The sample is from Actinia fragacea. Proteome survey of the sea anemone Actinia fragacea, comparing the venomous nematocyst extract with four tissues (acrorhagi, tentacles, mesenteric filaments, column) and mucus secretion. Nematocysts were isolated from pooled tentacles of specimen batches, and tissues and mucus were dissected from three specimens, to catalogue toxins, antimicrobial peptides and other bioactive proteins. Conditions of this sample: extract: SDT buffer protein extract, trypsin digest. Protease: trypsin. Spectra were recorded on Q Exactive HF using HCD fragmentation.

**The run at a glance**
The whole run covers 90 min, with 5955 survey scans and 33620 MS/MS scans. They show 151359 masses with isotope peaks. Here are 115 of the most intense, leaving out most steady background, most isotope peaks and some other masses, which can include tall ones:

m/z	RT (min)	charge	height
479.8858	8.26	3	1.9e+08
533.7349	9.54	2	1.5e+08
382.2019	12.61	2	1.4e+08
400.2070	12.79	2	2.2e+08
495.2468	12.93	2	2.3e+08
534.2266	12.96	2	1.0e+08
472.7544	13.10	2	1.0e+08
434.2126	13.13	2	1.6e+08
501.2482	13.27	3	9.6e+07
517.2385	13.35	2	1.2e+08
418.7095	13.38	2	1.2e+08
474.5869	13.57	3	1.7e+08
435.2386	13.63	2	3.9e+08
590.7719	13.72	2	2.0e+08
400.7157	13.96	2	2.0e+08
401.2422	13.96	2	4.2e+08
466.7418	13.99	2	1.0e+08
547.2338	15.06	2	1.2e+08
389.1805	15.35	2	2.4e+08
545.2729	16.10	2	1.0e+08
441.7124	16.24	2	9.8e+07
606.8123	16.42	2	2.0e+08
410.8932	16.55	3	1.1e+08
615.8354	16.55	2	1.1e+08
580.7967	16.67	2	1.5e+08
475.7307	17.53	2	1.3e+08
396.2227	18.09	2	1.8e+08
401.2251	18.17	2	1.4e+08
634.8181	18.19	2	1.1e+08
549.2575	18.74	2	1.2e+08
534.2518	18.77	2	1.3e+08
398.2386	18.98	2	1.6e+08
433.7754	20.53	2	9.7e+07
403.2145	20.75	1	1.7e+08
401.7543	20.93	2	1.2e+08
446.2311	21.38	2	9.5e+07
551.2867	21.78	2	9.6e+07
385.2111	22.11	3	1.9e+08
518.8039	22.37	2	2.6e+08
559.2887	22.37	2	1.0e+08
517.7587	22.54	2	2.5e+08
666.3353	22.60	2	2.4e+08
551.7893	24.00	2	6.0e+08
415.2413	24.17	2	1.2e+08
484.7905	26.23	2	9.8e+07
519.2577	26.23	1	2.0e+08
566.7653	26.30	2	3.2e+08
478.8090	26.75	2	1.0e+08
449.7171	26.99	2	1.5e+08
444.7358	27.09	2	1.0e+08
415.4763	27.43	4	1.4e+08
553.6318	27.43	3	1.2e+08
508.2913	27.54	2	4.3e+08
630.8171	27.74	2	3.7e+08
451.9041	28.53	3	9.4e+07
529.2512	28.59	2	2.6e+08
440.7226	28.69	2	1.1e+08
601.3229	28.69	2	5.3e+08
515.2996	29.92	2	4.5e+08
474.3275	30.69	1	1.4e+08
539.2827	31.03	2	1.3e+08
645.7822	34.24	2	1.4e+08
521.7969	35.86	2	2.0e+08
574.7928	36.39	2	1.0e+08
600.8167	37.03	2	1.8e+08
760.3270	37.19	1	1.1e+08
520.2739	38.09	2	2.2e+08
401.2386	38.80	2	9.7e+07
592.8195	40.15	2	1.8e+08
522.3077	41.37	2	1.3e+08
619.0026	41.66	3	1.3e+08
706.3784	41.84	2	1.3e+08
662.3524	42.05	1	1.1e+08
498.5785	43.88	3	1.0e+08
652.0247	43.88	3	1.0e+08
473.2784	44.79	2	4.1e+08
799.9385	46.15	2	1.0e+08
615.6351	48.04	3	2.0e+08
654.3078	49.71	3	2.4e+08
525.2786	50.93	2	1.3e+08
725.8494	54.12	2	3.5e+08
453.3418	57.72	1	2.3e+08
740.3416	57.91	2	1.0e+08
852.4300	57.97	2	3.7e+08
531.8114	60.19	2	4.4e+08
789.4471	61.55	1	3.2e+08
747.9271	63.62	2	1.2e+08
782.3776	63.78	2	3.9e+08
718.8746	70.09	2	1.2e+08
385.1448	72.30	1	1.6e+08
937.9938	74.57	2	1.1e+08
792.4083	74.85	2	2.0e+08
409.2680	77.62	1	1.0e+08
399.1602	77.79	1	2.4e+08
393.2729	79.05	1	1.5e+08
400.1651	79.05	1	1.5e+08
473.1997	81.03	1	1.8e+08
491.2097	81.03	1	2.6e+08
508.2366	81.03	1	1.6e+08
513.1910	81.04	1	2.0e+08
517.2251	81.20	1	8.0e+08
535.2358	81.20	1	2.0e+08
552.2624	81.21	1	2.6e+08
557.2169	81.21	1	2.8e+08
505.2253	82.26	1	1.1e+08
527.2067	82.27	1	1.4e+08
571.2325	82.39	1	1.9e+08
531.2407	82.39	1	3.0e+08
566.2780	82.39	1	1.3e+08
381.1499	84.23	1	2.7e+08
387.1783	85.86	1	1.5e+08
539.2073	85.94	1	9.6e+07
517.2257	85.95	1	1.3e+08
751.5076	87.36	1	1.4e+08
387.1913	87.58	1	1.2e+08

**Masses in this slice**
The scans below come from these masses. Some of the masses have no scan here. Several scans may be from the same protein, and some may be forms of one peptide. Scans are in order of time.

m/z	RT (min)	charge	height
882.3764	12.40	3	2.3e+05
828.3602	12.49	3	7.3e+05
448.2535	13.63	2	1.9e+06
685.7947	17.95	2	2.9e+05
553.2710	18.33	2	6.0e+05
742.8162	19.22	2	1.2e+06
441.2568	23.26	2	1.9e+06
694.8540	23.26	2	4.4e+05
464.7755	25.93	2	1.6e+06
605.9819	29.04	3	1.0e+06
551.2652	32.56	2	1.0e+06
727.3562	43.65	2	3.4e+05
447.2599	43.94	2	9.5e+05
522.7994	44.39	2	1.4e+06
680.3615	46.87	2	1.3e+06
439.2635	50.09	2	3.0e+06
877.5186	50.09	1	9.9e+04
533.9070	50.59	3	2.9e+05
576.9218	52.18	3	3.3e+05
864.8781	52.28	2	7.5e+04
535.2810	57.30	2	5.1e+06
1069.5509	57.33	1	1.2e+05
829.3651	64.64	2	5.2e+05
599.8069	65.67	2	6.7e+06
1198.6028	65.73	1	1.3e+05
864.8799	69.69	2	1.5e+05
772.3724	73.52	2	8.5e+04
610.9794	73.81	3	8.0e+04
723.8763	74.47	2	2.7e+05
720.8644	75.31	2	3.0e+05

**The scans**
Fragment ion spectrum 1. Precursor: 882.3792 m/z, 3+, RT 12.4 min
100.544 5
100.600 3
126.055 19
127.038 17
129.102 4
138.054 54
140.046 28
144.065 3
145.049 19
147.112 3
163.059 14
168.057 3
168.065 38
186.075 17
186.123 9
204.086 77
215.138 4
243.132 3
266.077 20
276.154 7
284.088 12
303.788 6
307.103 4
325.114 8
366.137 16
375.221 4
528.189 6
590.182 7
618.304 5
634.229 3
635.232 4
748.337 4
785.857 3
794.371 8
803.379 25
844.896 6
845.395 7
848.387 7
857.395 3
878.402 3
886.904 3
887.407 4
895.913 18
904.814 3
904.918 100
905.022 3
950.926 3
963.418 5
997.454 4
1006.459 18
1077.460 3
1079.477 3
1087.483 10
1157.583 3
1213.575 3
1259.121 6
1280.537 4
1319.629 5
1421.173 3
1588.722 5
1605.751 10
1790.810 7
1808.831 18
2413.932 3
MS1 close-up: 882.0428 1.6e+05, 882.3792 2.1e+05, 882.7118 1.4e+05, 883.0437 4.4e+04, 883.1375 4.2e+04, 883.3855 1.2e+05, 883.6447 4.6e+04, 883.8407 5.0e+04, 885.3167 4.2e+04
Interpreted peaks:
147.112 y1
276.154 y2
375.221 y3
618.304 y5
848.387 y7
963.418 y8
1077.460 y9
243.132 b2
129.102 y1-H2O
215.138 a2
138.054 HexNAc fragment oxonium
144.065 HexNAc fragment oxonium
168.065 HexNAc-2H2O oxonium
186.075 HexNAc-H2O oxonium
204.086 HexNAc oxonium
366.137 HexHexNAc oxonium
528.189 Hex2HexNAc oxonium
803.379 Y0++
904.918 Y1++
1006.459 Y2++
1079.477 Y2+Fuc++
1087.483 Y3++
1605.751 Y0
1808.831 Y1
Proposed peptide: ELASKNDTEQDVEK carrying about 1038 Da of N-glycan of unsettled composition, taking the precursor as the M+1 isotope peak [very likely, 90%]
From: Prosaposin-like (LOC116306814, A0A6P8IZZ5, Actinia tenebrosa)

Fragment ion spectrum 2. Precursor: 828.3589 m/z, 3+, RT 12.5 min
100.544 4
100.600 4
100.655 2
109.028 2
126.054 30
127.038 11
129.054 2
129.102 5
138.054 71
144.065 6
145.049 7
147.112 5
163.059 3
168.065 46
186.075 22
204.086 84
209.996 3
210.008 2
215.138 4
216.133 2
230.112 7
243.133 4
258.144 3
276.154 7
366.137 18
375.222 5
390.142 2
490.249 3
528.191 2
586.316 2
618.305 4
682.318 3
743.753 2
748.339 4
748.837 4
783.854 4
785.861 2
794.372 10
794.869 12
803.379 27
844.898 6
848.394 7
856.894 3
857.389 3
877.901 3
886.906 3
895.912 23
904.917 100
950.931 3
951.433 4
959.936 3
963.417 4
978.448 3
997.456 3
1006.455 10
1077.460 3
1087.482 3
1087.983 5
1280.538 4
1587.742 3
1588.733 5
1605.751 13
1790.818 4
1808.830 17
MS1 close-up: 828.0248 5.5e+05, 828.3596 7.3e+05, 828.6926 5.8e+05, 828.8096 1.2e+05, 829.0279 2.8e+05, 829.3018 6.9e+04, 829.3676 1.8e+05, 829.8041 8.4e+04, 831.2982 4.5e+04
Interpreted peaks:
147.112 y1
276.154 y2
375.222 y3
490.249 y4
618.305 y5
848.394 y7
963.417 y8
1077.460 y9
682.318 y12++
243.133 b2
129.102 y1-H2O
258.144 y2-H2O
215.138 a2
138.054 HexNAc fragment oxonium
144.065 HexNAc fragment oxonium
168.065 HexNAc-2H2O oxonium
186.075 HexNAc-H2O oxonium
204.086 HexNAc oxonium
366.137 HexHexNAc oxonium
528.191 Hex2HexNAc oxonium
803.379 Y0++
904.917 Y1++
1006.455 Y2++
1087.482 Y3++
1605.751 Y0
1808.830 Y1
216.133 int(SK)
1087.983 Y3++ isotope
Proposed peptide: ELASKNDTEQDVEK with an N-glycan of about 876 Da, composition not settled, taking the precursor as the M+1 isotope peak [very likely, 90%]
From: Prosaposin-like (LOC116306814, A0A6P8IZZ5, Actinia tenebrosa)

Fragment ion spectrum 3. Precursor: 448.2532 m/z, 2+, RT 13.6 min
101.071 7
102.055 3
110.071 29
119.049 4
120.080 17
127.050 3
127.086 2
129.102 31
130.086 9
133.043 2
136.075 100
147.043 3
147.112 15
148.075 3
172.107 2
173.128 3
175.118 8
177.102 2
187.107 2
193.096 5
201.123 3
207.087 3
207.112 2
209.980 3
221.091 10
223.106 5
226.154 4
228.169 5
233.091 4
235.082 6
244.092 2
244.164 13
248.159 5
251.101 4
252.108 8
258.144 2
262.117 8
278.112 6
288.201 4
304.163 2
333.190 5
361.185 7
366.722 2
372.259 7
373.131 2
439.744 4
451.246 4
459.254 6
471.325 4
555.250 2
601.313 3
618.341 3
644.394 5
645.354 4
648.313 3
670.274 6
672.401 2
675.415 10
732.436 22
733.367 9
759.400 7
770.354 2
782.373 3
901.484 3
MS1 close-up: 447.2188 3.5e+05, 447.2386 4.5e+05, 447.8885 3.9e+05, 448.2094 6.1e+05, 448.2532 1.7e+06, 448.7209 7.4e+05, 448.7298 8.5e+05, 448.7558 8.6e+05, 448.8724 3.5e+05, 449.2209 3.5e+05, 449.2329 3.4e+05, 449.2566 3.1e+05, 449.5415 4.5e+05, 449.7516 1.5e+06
Interpreted peaks:
147.112 y1
244.164 y2
372.259 y3
471.325 y4
675.415 y6
732.436 y7
366.722 y7++
221.091 b2
278.112 b3
129.102 y1-H2O
130.086 y1-NH3
226.154 y2-H2O
193.096 a2
439.744 precursor-NH3++
228.169 int(VK)
262.117 int(GGF)
304.163 int(GFV)
361.185 int(GGFV)
120.080 imm F
136.075 imm Y
Proposed peptide: YGGFVKPK [near certain, 99%]
From: Tubulin-folding cofactor B-like (LOC116292712, A0A6P8HHQ1, Actinia tenebrosa)

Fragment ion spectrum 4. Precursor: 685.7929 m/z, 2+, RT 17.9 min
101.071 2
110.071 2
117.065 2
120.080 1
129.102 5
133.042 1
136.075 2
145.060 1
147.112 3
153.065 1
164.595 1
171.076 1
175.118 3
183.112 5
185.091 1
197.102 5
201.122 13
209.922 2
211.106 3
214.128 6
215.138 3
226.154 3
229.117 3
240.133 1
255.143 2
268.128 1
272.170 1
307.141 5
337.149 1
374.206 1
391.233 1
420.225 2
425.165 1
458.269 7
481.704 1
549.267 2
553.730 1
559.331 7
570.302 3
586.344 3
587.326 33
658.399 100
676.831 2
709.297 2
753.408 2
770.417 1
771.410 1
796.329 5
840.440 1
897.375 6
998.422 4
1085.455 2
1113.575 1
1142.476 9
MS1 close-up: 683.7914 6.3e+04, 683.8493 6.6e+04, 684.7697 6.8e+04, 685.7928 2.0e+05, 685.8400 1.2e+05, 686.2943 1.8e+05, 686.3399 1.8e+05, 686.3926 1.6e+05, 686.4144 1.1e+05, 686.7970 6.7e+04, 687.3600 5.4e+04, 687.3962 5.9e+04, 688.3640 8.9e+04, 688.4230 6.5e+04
Interpreted peaks:
147.112 y1
307.141 y2
420.225 y3
549.267 y4
709.297 y5
796.329 y6
897.375 y7
998.422 y8
1085.455 y9
1142.476 y10
229.117 b2
129.102 y1-H2O
211.106 b2-H2O
268.128 b3-H2O
201.122 a2
133.042 imm C(cam)
Proposed peptide: EVGSTTSC[+57.0215]ELC[+57.0215]K [very likely, 90%]
From: Prosaposin-like (LOC116306814, A0A6P8IZZ5, Actinia tenebrosa)

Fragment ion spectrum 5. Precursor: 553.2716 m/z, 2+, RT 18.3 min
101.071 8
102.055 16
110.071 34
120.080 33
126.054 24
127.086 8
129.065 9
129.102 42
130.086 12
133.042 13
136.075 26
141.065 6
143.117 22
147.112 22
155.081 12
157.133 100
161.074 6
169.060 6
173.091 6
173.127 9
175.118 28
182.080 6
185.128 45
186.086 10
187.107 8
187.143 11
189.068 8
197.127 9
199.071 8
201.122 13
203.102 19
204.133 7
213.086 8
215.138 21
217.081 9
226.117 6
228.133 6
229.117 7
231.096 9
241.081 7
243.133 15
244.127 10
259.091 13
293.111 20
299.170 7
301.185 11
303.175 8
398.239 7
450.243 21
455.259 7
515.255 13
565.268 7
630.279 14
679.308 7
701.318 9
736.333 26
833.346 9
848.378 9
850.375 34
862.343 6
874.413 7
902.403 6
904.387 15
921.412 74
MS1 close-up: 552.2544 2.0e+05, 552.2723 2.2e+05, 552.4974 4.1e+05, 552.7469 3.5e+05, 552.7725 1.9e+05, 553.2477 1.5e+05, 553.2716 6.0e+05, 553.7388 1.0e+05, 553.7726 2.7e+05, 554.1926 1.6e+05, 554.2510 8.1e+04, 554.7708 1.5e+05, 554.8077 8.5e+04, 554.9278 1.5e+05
Interpreted peaks:
175.118 y1
303.175 y2
450.243 y3
565.268 y4
679.308 y5
736.333 y6
850.375 y7
921.412 y8
185.128 b2
833.346 y7-NH3
904.387 y8-NH3
157.133 a2
186.086 int(AN)
299.170 int(IAN)
101.071 imm Q
120.080 imm F
Proposed peptide: AIANGNDFQR [near certain, 99%]
From: Protein disulfide-isomerase (LOC116299976, A0A6P8I7L6, Actinia tenebrosa)

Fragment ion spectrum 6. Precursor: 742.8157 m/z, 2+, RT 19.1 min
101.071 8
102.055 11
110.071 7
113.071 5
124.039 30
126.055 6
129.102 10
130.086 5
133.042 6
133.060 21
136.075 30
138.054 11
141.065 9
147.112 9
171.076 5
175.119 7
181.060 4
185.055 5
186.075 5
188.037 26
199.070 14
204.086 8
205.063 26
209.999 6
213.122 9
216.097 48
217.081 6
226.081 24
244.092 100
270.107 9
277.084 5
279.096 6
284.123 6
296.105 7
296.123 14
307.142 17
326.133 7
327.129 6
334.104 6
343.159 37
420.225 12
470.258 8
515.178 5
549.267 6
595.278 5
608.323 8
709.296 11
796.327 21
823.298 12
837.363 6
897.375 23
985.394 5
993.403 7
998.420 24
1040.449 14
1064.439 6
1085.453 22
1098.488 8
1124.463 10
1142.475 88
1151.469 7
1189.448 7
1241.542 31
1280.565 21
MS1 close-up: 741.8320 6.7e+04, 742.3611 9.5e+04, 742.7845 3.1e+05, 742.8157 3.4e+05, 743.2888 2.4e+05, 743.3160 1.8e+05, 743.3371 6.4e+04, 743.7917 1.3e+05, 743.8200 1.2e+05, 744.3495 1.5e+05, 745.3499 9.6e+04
Against scan 4, the neutral mass is about 114.05 Da heavier. The peaks in common include scan 4's y3, y4, y5, y6, y7, y8, y9 and y10. Moved by the same mass: that scan's b2 to 343.159 (b3 here).
Interpreted peaks:
147.112 y1
307.142 y2
420.225 y3
549.267 y4
709.296 y5
796.327 y6
897.375 y7
998.420 y8
1085.453 y9
1142.475 y10
1241.542 y11
244.092 b2
343.159 b3
129.102 y1-H2O
130.086 y1-NH3
1124.463 y10-H2O
226.081 b2-H2O
326.133 b3-NH3
216.097 a2
102.055 imm E
133.042 imm C(cam)
Proposed peptide: NEVGSTTSC[+57.0215]ELC[+57.0215]K [near certain, 99%]
From: Prosaposin-like (LOC116306814, A0A6P8IZZ5, Actinia tenebrosa)

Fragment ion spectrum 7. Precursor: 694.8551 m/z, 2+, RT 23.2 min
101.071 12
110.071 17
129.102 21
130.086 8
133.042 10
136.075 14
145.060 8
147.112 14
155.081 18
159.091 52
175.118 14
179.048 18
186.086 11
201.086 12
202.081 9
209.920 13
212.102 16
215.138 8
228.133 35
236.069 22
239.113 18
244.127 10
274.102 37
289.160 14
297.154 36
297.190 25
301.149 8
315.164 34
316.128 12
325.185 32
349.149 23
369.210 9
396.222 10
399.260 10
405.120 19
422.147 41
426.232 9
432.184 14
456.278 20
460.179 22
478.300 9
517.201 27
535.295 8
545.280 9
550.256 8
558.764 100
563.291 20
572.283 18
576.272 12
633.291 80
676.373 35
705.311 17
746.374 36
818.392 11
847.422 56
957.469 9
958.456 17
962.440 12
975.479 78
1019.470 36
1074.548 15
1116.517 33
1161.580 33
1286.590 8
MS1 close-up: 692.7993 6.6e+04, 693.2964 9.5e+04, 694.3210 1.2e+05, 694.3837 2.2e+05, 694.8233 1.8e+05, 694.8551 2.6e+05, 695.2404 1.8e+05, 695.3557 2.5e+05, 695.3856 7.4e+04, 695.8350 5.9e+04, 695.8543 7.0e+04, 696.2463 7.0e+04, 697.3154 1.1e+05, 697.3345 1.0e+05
Interpreted peaks:
175.118 y1
289.160 y2
576.272 y5
633.291 y6
746.374 y7
847.422 y8
975.479 y9
1074.548 y10
1161.580 y11
228.133 b2
315.164 b3
957.469 y9-H2O
958.456 y9-NH3
572.283 y11-H2O++
297.154 b3-H2O
396.222 b4-H2O
301.149 int(NSV)
101.071 imm Q
Proposed peptide: INSVQTIGSAENR [near certain, 99%]
From: Succinate dehydrogenase [ubiquinone] flavoprotein subunit, mitochondrial (LOC116293155, A0A6P8HUS3, Actinia tenebrosa)

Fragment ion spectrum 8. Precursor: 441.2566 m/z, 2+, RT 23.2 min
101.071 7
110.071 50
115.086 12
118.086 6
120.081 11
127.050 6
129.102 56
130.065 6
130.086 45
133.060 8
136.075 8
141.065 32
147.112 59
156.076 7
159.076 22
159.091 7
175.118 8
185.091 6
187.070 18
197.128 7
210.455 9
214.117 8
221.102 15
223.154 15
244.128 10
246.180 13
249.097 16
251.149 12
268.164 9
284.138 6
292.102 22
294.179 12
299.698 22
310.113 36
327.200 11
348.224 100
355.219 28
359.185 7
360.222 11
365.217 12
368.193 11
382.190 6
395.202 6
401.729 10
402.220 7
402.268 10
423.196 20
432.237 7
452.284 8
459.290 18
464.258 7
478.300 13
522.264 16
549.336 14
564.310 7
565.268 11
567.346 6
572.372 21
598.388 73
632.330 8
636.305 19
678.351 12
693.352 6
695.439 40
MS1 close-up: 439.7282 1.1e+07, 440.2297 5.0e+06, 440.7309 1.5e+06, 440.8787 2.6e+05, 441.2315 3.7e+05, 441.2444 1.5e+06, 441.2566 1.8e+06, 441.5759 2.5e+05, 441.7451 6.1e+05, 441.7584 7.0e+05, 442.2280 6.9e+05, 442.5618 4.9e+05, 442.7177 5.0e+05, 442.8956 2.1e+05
Interpreted peaks:
147.112 y1
402.268 y4
598.388 y6
299.698 y6++
695.439 y7
348.224 y7++
187.070 b2
129.102 y1-H2O
130.086 y1-NH3
159.076 a2
268.164 int(PVA)
294.179 int(PPV)
365.217 int(PPVA)
452.284 int(PVALA)
478.300 int(PPVAL)
549.336 int(PPVALA)
Proposed peptide: ADPPVALAK [very likely, 95%]
From: Protein disulfide-isomerase (LOC116299976, A0A6P8I7L6, Actinia tenebrosa)

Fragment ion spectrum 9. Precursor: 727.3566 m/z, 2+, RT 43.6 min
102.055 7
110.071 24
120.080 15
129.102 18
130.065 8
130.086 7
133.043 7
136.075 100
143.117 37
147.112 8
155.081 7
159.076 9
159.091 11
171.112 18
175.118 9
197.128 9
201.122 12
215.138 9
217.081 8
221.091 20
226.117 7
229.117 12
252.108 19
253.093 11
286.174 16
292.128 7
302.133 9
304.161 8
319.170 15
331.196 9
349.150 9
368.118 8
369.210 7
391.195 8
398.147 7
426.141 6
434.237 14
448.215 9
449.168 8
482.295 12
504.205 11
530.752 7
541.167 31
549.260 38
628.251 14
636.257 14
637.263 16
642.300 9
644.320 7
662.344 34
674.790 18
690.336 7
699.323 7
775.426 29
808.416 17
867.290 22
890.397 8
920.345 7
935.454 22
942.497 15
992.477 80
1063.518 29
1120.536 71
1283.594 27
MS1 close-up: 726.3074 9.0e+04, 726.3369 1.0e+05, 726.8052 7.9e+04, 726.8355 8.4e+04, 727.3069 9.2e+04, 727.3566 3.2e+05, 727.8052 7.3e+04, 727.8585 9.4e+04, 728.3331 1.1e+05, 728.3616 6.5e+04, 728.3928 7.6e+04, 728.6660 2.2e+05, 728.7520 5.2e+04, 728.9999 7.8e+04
Interpreted peaks:
175.118 y1
319.170 y3
448.215 y4
549.260 y5
662.344 y6
775.426 y7
935.454 y8
992.477 y9
1063.518 y10
1120.536 y11
1283.594 y12
642.300 y12++
171.112 b2
391.195 b4
690.336 y13-NH3++
143.117 a2
197.128 int(IT-H2O)
215.138 int(IT)
221.091 int(YG)
292.128 int(YGA)
349.150 int(YGAG)
102.055 imm E
133.043 imm C(cam)
136.075 imm Y
Proposed peptide: GIYGAGC[+57.0215]LITEGSR [near certain, 99%]
From: Succinate dehydrogenase [ubiquinone] flavoprotein subunit, mitochondrial (LOC116293155, A0A6P8HUS3, Actinia tenebrosa)

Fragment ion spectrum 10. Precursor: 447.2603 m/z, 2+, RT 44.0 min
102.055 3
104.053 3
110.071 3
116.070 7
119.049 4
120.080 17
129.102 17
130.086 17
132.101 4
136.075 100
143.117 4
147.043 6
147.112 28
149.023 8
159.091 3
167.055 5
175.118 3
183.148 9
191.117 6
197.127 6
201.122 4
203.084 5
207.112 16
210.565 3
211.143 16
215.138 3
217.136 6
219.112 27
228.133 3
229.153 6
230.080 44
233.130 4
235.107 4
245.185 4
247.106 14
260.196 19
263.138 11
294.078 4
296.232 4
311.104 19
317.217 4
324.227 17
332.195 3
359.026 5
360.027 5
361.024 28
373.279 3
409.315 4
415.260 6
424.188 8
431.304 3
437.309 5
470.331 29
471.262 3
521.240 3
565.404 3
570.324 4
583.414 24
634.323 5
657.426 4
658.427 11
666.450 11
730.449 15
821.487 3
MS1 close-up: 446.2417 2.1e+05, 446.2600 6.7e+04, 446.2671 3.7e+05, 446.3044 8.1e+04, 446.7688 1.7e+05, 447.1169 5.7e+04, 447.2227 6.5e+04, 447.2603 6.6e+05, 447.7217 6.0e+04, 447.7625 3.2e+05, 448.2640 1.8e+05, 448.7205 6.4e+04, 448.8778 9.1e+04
Interpreted peaks:
147.112 y1
260.196 y2
373.279 y3
470.331 y4
583.414 y5
730.449 y6
311.104 b2
424.188 b3
521.240 b4
634.323 b5
129.102 y1-H2O
130.086 y1-NH3
666.450 y6-CH4SO
247.106 b2-CH4SO
570.324 b5-CH4SO
415.260 precursor-CH4SO++
183.148 int(LP-CO)
211.143 int(LP)
324.227 int(LPI)
437.309 int(LPII)
471.262 int(M[+15.9949]LPI)
104.053 imm M
136.075 imm Y
Proposed peptide: YM[+15.9949]LPIIK [very likely, 95%]
From: Prosaposin-like (LOC116306814, A0A6P8IZZ5, Actinia tenebrosa)

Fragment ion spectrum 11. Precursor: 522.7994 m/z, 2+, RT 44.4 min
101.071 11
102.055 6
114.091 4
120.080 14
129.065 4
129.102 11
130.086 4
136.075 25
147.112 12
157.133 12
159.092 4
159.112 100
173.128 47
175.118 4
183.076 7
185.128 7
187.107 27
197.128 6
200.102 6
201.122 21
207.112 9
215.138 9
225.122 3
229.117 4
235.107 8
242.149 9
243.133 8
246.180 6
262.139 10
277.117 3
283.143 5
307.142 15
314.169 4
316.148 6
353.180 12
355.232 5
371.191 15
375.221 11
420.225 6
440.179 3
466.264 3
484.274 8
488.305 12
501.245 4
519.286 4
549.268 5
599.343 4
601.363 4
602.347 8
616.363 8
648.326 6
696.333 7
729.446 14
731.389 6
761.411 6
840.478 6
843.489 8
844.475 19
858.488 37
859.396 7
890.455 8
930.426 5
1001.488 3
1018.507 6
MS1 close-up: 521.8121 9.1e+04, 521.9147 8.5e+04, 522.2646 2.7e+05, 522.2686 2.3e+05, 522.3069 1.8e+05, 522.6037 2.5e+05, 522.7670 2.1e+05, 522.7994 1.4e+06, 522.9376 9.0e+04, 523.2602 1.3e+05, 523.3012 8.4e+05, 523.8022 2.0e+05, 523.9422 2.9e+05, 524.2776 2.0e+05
Interpreted peaks:
147.112 y1
262.139 y2
375.221 y3
488.305 y4
616.363 y5
729.446 y6
858.488 y7
187.107 b2
316.148 b3
129.102 y1-H2O
130.086 y1-NH3
599.343 y5-NH3
840.478 y7-H2O
159.112 a2
353.180 int(ELQ-H2O)
355.232 int(LQL)
371.191 int(ELQ)
484.274 int(ELQL)
101.071 imm Q
102.055 imm E
Proposed peptide: SVELQLLDK [near certain, 99%]
From: Tubulin-folding cofactor B-like (LOC116292712, A0A6P8HHQ1, Actinia tenebrosa)

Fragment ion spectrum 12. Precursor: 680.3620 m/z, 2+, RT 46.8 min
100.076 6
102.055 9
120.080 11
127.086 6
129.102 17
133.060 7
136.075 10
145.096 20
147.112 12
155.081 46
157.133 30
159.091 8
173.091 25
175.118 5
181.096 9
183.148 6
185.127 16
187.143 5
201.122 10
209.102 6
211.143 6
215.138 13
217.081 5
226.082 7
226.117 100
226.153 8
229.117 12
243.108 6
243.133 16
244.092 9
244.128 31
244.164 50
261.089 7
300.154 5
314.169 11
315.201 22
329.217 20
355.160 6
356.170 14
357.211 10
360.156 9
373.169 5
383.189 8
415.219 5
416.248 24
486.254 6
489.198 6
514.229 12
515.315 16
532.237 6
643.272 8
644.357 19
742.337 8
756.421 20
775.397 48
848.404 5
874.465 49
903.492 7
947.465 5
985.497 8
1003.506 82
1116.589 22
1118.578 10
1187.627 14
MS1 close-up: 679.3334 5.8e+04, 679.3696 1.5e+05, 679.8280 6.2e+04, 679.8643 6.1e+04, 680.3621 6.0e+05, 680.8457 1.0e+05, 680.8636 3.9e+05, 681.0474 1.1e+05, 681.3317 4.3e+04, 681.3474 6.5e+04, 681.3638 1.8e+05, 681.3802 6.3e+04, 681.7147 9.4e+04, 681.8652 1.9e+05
Interpreted peaks: no ion series assigned
Proposed peptide: unknown

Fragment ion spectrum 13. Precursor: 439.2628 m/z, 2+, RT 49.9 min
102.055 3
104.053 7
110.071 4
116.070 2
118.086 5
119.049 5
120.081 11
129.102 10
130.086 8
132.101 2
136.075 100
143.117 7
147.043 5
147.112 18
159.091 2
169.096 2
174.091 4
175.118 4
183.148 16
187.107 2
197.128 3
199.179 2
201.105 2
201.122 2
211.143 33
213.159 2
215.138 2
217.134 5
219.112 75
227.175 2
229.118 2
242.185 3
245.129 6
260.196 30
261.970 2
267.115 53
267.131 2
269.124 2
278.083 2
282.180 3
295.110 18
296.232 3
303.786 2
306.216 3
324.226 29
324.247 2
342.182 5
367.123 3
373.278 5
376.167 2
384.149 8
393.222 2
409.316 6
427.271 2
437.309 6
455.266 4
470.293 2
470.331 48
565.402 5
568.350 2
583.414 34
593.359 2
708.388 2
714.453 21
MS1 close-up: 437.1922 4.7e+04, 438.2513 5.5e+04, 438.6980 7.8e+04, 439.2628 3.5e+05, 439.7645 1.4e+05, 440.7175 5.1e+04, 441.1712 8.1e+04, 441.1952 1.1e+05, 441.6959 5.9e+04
Relative to scan 10, the neutral mass is about 15.99 Da lighter. The peaks in common include scan 10's y1, y2, y3, y4 and y5. Shifted by that mass: scan 10's b2 to 295.110, y6 to 714.453.
Interpreted peaks:
147.112 y1
260.196 y2
373.278 y3
470.331 y4
583.414 y5
714.453 y6
295.110 b2
129.102 y1-H2O
130.086 y1-NH3
242.185 y2-H2O
267.115 a2
183.148 int(LP-CO)
199.179 int(II-CO)
211.143 int(LP)
217.134 int(ML-CO)
227.175 int(II)
245.129 int(ML)
324.226 int(LPI)
342.182 int(MLP)
437.309 int(LPII)
455.266 int(MLPI)
104.053 imm M
136.075 imm Y
Proposed peptide: YMLPIIK [very likely, 95%]
From: Prosaposin-like (LOC116306814, A0A6P8IZZ5, Actinia tenebrosa)

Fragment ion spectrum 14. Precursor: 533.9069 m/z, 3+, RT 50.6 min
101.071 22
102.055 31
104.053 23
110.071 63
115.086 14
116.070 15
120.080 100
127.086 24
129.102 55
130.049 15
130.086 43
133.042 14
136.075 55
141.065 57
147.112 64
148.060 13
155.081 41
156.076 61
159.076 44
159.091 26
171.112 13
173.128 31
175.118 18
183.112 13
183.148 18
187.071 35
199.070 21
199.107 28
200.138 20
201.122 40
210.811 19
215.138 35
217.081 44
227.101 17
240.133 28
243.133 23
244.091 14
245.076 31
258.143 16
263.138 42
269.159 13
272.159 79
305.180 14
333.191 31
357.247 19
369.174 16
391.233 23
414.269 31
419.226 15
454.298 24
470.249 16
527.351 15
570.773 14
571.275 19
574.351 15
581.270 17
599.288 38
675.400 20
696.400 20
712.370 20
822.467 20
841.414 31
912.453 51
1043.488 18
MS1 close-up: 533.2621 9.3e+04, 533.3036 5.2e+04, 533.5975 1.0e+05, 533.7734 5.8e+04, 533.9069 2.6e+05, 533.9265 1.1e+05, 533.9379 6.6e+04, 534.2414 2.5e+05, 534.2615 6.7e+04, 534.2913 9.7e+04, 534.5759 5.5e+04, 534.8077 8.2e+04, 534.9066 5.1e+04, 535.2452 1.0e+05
Interpreted peaks:
147.112 y1
333.191 y2
470.249 y3
599.288 y4
712.370 y5
841.414 y6
912.453 y7
1043.488 y8
570.773 y9++
187.071 b2
129.102 y1-H2O
130.086 y1-NH3
159.076 a2
102.055 imm E
104.053 imm M
110.071 imm H
159.091 imm W
571.275 y9++ isotope
Proposed peptide: ADDTGPMAELEHWK [near certain, 99%]
From: LOW QUALITY PROTEIN: dynein heavy chain 8, axonemal-like (LOC116303772, A0A6P8ISM8, Actinia tenebrosa)

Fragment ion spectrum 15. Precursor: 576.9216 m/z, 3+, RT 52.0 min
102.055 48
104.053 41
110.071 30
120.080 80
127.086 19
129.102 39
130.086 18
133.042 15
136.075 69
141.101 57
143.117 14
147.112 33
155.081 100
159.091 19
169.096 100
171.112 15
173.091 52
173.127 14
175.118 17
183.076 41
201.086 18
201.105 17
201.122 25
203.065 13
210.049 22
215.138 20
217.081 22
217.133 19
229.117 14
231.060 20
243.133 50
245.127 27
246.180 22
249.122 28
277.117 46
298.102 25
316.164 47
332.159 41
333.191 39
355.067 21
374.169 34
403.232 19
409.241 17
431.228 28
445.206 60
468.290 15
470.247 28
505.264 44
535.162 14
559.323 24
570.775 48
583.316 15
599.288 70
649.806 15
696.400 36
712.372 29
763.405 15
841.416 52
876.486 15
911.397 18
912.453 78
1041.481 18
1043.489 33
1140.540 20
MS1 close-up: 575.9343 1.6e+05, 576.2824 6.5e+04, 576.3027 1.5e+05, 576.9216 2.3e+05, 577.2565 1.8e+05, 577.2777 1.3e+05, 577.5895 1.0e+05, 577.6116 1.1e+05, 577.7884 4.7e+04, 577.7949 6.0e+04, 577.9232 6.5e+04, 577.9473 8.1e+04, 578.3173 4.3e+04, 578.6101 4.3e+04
Relative to scan 14, this peptide measures about 129.04 Da heavier. The peaks in common include that scan's y2, y3, y4, y5, y6, y7, y8 and y9++.
Interpreted peaks:
147.112 y1
333.191 y2
470.247 y3
599.288 y4
712.372 y5
841.416 y6
912.453 y7
1043.489 y8
1140.540 y9
570.775 y9++
649.806 y11++
201.086 b2
129.102 y1-H2O
130.086 y1-NH3
316.164 y2-NH3
183.076 b2-H2O
298.102 b3-H2O
102.055 a1
173.091 a2
445.206 int(MAEL)
104.053 imm M
110.071 imm H
159.091 imm W
Proposed peptide: EADDTGPMAELEHWK [near certain, 99%]
From: LOW QUALITY PROTEIN: dynein heavy chain 8, axonemal-like (LOC116303772, A0A6P8ISM8, Actinia tenebrosa)
Likely also present: MC[+57.0215]DQISDAILDAHLK (3+, m/z 577.28): y4 468.290, b4 535.162, y5 583.316, y6 696.400

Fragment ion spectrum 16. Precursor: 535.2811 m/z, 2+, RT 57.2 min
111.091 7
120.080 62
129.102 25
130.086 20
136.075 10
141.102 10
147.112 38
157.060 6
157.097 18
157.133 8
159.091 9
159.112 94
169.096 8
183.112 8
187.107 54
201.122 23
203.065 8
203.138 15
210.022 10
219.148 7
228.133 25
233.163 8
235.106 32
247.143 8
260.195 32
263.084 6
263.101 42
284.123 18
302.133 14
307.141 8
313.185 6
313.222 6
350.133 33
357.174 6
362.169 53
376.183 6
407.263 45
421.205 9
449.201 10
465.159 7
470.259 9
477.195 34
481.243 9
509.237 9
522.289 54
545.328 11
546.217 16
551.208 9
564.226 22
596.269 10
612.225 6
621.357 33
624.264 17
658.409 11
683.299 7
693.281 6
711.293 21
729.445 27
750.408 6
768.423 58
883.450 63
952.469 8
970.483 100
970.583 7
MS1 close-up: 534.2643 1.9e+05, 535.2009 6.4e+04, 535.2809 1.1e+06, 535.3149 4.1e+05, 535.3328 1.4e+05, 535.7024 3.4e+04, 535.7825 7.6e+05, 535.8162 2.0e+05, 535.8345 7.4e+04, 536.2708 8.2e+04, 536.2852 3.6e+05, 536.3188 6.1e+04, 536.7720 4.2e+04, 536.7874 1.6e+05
Interpreted peaks:
147.112 y1
260.195 y2
407.263 y3
522.289 y4
621.357 y5
768.423 y6
883.450 y7
970.483 y8
187.107 b2
302.133 b3
449.201 b4
129.102 y1-H2O
130.086 y1-NH3
750.408 y6-H2O
952.469 y8-H2O
169.096 b2-H2O
284.123 b3-H2O
159.112 a2
421.205 a4
203.065 int(SD)
219.148 int(FV-CO)
235.106 int(DF-CO)
247.143 int(FV)
263.101 int(DF)
350.133 int(SDF)
362.169 int(DFV)
376.183 int(DFI)
477.195 int(DFVD)
509.237 int(FVDF)
120.080 imm F
Proposed peptide: VSDFVDFIK [near certain, 99%]
From: Protein disulfide-isomerase (LOC116299976, A0A6P8I7L6, Actinia tenebrosa)

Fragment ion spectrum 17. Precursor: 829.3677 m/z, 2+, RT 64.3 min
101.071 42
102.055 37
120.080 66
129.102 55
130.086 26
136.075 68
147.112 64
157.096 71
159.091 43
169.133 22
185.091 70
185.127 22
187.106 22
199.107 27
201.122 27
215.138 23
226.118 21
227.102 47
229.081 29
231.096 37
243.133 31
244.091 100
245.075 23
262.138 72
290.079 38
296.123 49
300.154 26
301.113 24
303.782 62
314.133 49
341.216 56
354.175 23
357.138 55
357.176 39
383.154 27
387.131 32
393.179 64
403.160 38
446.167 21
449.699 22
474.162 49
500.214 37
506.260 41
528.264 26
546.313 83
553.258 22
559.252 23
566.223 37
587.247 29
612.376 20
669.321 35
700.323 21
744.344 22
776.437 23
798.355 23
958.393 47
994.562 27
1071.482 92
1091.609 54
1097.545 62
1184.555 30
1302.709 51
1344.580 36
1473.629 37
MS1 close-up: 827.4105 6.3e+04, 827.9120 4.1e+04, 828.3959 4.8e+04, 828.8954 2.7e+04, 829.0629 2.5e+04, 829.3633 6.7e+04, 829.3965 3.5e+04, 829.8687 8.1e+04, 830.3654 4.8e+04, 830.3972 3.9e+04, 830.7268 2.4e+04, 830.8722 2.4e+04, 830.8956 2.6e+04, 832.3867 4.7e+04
Interpreted peaks:
147.112 y1
262.138 y2
393.179 y3
506.260 y4
669.321 y5
798.355 y6
958.393 y7
1071.482 y8
1184.555 y9
1344.580 y10
1473.629 y11
185.091 b2
314.133 b3
474.162 b4
587.247 b5
700.323 b6
129.102 y1-H2O
130.086 y1-NH3
296.123 b3-H2O
157.096 a2
446.167 a4
559.252 a5
387.131 int(PEC[+57.0215])
403.160 int(EC[+57.0215]I)
500.214 int(PEC[+57.0215]I)
566.223 int(LC[+57.0215]EY)
102.055 imm E
136.075 imm Y
Proposed peptide: SPEC[+57.0215]ILC[+57.0215]EYIMDK [near certain, 99%]
From: Prosaposin-like (LOC116306814, A0A6P8IZZ5, Actinia tenebrosa)

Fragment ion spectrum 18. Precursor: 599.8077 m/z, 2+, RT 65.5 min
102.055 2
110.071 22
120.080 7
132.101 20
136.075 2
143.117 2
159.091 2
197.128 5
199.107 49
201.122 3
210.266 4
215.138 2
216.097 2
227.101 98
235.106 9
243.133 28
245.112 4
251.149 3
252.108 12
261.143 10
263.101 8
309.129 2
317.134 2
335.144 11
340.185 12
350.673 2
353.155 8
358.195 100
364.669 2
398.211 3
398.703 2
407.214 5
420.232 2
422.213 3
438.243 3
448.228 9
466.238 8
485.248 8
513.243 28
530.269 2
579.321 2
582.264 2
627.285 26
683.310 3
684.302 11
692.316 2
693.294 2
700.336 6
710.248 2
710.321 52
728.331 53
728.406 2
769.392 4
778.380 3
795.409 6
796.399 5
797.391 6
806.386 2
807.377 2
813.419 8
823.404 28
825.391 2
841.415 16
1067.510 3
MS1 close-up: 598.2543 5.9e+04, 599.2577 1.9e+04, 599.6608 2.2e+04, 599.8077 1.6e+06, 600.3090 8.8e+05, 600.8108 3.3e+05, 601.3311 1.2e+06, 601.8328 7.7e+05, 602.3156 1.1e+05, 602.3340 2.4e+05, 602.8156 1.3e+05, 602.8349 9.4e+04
Interpreted peaks:
132.101 y1
261.143 y2
358.195 y3
263.101 b2
513.243 b4
627.285 b5
728.331 b6
364.669 b6++
841.415 b7
1067.510 b9
243.133 y2-H2O
340.185 y3-H2O
710.321 b6-H2O
823.404 b7-H2O
235.106 a2
485.248 a4
700.336 a6
813.419 a7
197.128 int(TI-H2O)
199.107 int(PE-CO)
215.138 int(TI)
216.097 int(NT)
227.101 int(PE)
251.149 int(IH)
252.108 int(HN)
335.144 int(HNT-H2O)
353.155 int(HNT)
466.238 int(IHNT)
102.055 imm E
110.071 imm H
120.080 imm F
Proposed peptide: DFIHNTIPEI [near certain, 99%]
From: Prosaposin-like (LOC116306814, A0A6P8IZZ5, Actinia tenebrosa)

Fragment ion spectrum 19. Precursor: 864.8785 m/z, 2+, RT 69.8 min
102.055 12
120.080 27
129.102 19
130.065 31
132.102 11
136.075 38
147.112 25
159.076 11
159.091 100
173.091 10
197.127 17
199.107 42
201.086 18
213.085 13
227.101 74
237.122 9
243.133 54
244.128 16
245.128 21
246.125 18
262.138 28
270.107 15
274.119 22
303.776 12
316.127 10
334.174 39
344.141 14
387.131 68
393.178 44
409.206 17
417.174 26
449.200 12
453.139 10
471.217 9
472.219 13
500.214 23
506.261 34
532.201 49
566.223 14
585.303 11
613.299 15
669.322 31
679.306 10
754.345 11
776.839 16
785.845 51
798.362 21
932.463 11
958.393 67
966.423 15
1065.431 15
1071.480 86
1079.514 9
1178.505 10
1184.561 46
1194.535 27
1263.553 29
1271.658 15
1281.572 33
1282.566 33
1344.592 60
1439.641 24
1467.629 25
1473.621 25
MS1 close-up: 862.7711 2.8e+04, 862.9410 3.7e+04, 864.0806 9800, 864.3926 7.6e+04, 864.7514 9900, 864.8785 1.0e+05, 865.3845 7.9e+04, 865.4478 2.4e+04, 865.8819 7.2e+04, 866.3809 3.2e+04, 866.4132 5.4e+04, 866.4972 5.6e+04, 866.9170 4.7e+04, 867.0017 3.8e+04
Relative to scan 17, the neutral mass is about 71.02 Da heavier. The peaks in common include that scan's y4, y5, y6, y7, y8, y9, y10 and y11.
Interpreted peaks:
147.112 y1
262.138 y2
393.178 y3
506.261 y4
669.322 y5
798.362 y6
958.393 y7
1071.480 y8
1184.561 y9
1344.592 y10
1473.621 y11
785.845 y12++
159.076 b2
1467.629 b12
129.102 y1-H2O
244.128 y2-H2O
776.839 y12-H2O++
387.131 int(PEC[+57.0215])
453.139 int(C[+57.0215]EY)
500.214 int(PEC[+57.0215]I)
566.223 int(LC[+57.0215]EY)
613.299 int(PEC[+57.0215]IL)
102.055 imm E
136.075 imm Y
Proposed peptide: ASPEC[+57.0215]ILC[+57.0215]EYIMDK [near certain, 99%]
From: Prosaposin-like (LOC116306814, A0A6P8IZZ5, Actinia tenebrosa)

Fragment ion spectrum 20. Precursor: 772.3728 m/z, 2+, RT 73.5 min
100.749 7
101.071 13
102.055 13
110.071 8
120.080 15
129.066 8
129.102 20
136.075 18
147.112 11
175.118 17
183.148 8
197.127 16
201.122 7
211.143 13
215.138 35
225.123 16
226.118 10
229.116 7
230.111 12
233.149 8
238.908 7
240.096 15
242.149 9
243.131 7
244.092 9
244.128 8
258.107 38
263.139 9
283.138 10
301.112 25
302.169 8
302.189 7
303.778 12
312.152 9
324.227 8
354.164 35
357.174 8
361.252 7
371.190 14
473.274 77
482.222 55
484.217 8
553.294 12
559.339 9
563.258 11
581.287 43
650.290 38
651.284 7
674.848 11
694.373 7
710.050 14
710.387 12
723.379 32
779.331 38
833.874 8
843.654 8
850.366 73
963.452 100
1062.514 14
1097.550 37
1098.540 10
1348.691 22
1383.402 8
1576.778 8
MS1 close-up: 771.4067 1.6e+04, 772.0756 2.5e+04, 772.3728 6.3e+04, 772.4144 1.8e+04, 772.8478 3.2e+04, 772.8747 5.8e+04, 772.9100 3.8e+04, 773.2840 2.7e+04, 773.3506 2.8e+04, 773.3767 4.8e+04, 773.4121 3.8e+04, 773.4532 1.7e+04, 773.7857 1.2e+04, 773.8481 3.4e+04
Interpreted peaks:
175.118 y1
563.258 y4
650.290 y5
779.331 y6
850.366 y7
963.452 y8
1062.514 y9
225.123 b2
354.164 b3
482.222 b4
581.287 b5
694.373 b6
197.127 a2
553.294 a5
357.174 int(EQV)
371.190 int(IEQ)
101.071 imm Q
102.055 imm E
Proposed peptide: [-17.0265]-QIEQVLAESEQMR [near certain, 99%]
From: LOW QUALITY PROTEIN: dynein heavy chain 8, axonemal-like (LOC116303772, A0A6P8ISM8, Actinia tenebrosa)

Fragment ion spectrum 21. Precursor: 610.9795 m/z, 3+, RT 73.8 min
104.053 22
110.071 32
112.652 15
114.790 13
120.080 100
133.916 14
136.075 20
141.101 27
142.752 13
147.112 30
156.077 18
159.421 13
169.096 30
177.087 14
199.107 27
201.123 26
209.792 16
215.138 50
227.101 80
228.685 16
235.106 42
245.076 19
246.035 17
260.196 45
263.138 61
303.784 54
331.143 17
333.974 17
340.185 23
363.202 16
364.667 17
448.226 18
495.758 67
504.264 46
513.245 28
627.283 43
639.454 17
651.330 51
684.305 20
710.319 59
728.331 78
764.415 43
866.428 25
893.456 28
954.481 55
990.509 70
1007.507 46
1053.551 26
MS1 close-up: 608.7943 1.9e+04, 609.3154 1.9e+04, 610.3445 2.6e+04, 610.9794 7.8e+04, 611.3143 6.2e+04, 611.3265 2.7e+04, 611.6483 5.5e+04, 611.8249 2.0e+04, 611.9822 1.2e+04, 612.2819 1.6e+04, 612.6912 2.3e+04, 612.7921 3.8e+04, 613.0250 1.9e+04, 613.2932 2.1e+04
Compared with scan 18, this peptide measures about 632.32 Da heavier. Shared peaks include scan 18's b4, b5, b6 and b6++. Shifted by that mass: scan 18's y1 to 764.415 (y6 here), y2 to 893.456 (y7 here), y3 to 990.509 (y8 here).
Interpreted peaks:
147.112 y1
260.196 y2
504.264 y4
651.330 y5
764.415 y6
893.456 y7
990.509 y8
495.758 y8++
513.245 b4
627.283 b5
728.331 b6
364.667 b6++
710.319 b6-H2O
235.106 a2
199.107 int(PE-CO)
215.138 int(TI)
227.101 int(PE)
245.076 int(DE)
340.185 int(IPE)
110.071 imm H
120.080 imm F
Proposed peptide: DFIHNTIPEIFDELK [near certain, 99%]
From: Prosaposin-like (LOC116306814, A0A6P8IZZ5, Actinia tenebrosa)

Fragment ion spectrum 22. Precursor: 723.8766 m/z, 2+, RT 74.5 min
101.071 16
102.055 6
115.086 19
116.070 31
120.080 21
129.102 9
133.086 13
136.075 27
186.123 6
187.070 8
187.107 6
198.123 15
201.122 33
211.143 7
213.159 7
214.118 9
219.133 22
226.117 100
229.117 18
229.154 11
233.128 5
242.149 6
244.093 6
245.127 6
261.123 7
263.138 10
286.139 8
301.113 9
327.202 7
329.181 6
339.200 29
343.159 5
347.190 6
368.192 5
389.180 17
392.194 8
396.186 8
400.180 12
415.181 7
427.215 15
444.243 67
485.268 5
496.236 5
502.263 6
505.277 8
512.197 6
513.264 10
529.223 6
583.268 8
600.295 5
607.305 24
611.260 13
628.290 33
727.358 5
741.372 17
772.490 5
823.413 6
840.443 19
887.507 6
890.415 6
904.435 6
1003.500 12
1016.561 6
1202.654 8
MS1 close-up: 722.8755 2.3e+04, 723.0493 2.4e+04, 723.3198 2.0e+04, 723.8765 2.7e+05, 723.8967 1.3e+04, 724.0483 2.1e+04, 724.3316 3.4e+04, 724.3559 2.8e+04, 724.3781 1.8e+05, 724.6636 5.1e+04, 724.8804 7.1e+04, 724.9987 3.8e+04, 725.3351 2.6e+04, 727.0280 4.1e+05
Interpreted peaks:
219.133 y2
347.190 y3
444.243 y4
607.305 y5
229.117 b2
286.139 b3
415.181 b4
529.223 b5
628.290 b6
741.372 b7
840.443 b8
1003.500 b9
329.181 y3-H2O
427.215 y4-NH3
512.197 b5-NH3
611.260 b6-NH3
823.413 b8-NH3
201.122 a2
600.295 a6
186.123 int(NV-CO)
187.070 int(GE)
198.123 int(PQ-CO)
213.159 int(VI)
214.118 int(NV)
226.117 int(PQ)
233.128 int(YP-CO)
242.149 int(QL)
244.093 int(EN)
261.123 int(YP)
263.138 int(VY)
301.113 int(GEN)
327.202 int(NVI)
339.200 int(PQL)
343.159 int(ENV)
389.180 int(YPQ)
400.180 int(GENV)
502.263 int(YPQL)
101.071 imm Q
102.055 imm E
136.075 imm Y
Proposed peptide: DLGENVIVYPQLS [near certain, 99%]
From: D-3-phosphoglycerate dehydrogenase (LOC116306782, A0A6P8IZV0, Actinia tenebrosa)

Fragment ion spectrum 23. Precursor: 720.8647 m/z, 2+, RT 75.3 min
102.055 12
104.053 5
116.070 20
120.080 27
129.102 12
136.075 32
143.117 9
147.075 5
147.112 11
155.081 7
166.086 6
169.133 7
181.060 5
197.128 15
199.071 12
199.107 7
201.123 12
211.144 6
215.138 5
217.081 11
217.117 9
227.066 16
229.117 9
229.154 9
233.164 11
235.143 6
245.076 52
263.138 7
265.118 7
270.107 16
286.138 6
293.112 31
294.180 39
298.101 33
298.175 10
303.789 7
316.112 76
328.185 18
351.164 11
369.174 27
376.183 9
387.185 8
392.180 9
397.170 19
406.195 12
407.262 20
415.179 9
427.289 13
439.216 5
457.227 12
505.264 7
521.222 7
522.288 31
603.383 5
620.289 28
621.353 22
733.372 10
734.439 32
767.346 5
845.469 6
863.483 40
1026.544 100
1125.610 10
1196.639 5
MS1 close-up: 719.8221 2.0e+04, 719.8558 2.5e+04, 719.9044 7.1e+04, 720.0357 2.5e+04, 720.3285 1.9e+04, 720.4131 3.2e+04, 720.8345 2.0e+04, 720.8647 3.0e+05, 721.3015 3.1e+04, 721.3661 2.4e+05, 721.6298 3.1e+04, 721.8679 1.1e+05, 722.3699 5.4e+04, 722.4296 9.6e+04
Interpreted peaks:
147.112 y1
294.180 y2
407.262 y3
522.288 y4
621.353 y5
734.439 y6
863.483 y7
1026.544 y8
1125.610 y9
1196.639 y10
245.076 b2
316.112 b3
415.179 b4
129.102 y1-H2O
505.264 y4-NH3
845.469 y7-H2O
227.066 b2-H2O
298.101 b3-H2O
397.170 b4-H2O
102.055 a1
217.081 a2
387.185 a4
201.123 int(DI-CO)
229.117 int(DI)
235.143 int(VY-CO)
263.138 int(VY)
265.118 int(YE-CO)
286.138 int(DAV)
293.112 int(YE)
328.185 int(IVD)
376.183 int(DIF)
392.180 int(VYE)
406.195 int(YEI)
457.227 int(EIVD)
120.080 imm F
136.075 imm Y
Proposed peptide: EDAVYEIVDIFK [near certain, 99%]
From: LOW QUALITY PROTEIN: dynein heavy chain 8, axonemal-like (LOC116303772, A0A6P8ISM8, Actinia tenebrosa)

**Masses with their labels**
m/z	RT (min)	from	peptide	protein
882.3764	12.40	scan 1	ELASKNDTEQDVEK carrying about 1038 Da of N-glycan of unsettled composition, taking the precursor as the M+1 isotope peak	Prosaposin-like (A0A6P8IZZ5)
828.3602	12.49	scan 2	ELASKNDTEQDVEK with an N-glycan of about 876 Da, composition not settled, taking the precursor as the M+1 isotope peak	Prosaposin-like (A0A6P8IZZ5)
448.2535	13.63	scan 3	YGGFVKPK	Tubulin-folding cofactor B-like (A0A6P8HHQ1)
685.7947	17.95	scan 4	EVGSTTSC[+57.0215]ELC[+57.0215]K	Prosaposin-like (A0A6P8IZZ5)
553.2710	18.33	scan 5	AIANGNDFQR	Protein disulfide-isomerase (A0A6P8I7L6)
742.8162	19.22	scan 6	NEVGSTTSC[+57.0215]ELC[+57.0215]K	Prosaposin-like (A0A6P8IZZ5)
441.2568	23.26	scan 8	ADPPVALAK	Protein disulfide-isomerase (A0A6P8I7L6)
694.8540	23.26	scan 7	INSVQTIGSAENR	Succinate dehydrogenase [ubiquinone] flavoprotein subunit, mitochondrial (A0A6P8HUS3)
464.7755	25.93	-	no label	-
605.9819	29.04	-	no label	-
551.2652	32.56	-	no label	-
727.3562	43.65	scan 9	GIYGAGC[+57.0215]LITEGSR	Succinate dehydrogenase [ubiquinone] flavoprotein subunit, mitochondrial (A0A6P8HUS3)
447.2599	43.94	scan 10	YM[+15.9949]LPIIK	Prosaposin-like (A0A6P8IZZ5)
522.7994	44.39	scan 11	SVELQLLDK	Tubulin-folding cofactor B-like (A0A6P8HHQ1)
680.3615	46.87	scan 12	no label	-
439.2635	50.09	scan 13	YMLPIIK	Prosaposin-like (A0A6P8IZZ5)
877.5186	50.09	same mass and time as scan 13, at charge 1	YMLPIIK	Prosaposin-like (A0A6P8IZZ5)
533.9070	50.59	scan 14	ADDTGPMAELEHWK	LOW QUALITY PROTEIN: dynein heavy chain 8, axonemal-like (A0A6P8ISM8)
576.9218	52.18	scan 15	EADDTGPMAELEHWK	LOW QUALITY PROTEIN: dynein heavy chain 8, axonemal-like (A0A6P8ISM8)
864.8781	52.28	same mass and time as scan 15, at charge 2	EADDTGPMAELEHWK	LOW QUALITY PROTEIN: dynein heavy chain 8, axonemal-like (A0A6P8ISM8)
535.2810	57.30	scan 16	VSDFVDFIK	Protein disulfide-isomerase (A0A6P8I7L6)
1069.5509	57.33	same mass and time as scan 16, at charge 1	VSDFVDFIK	Protein disulfide-isomerase (A0A6P8I7L6)
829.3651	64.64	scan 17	SPEC[+57.0215]ILC[+57.0215]EYIMDK	Prosaposin-like (A0A6P8IZZ5)
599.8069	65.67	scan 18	DFIHNTIPEI	Prosaposin-like (A0A6P8IZZ5)
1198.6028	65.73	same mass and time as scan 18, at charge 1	DFIHNTIPEI	Prosaposin-like (A0A6P8IZZ5)
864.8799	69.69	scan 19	ASPEC[+57.0215]ILC[+57.0215]EYIMDK	Prosaposin-like (A0A6P8IZZ5)
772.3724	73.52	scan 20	[-17.0265]-QIEQVLAESEQMR	LOW QUALITY PROTEIN: dynein heavy chain 8, axonemal-like (A0A6P8ISM8)
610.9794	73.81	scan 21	DFIHNTIPEIFDELK	Prosaposin-like (A0A6P8IZZ5)
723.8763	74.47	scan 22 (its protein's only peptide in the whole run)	DLGENVIVYPQLS	D-3-phosphoglycerate dehydrogenase (A0A6P8IZV0) (rests on one peptide)
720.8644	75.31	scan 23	EDAVYEIVDIFK	LOW QUALITY PROTEIN: dynein heavy chain 8, axonemal-like (A0A6P8ISM8)

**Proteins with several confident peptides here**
- Scans 1, 2, 4, 6, 10, 13, 17, 18, 19 and 21: 8 peptides of Prosaposin-like (LOC116306814, A0A6P8IZZ5, Actinia tenebrosa). These scans cover residues 56-69, 153-165, 270-283, 291-297 and 301-315 of its 352 residues.
- Scans 3 and 11: 2 peptides of Tubulin-folding cofactor B-like (LOC116292712, A0A6P8HHQ1, Actinia tenebrosa). These scans cover residues 50-58 and 219-226 of its 245 residues.
- Scans 5, 8 and 16: 3 peptides of Protein disulfide-isomerase (LOC116299976, A0A6P8I7L6, Actinia tenebrosa). These scans cover residues 859-867, 1082-1091 and 1252-1260 of its 1286 residues.
- Scans 7 and 9: 2 peptides of Succinate dehydrogenase [ubiquinone] flavoprotein subunit, mitochondrial (LOC116293155, A0A6P8HUS3, Actinia tenebrosa). These scans cover residues 299-312 and 573-585 of its 664 residues.
- Scans 14, 15, 20 and 23: 4 peptides of LOW QUALITY PROTEIN: dynein heavy chain 8, axonemal-like (LOC116303772, A0A6P8ISM8, Actinia tenebrosa). These scans cover residues 220-232, 234-248 and 836-847 of its 4540 residues.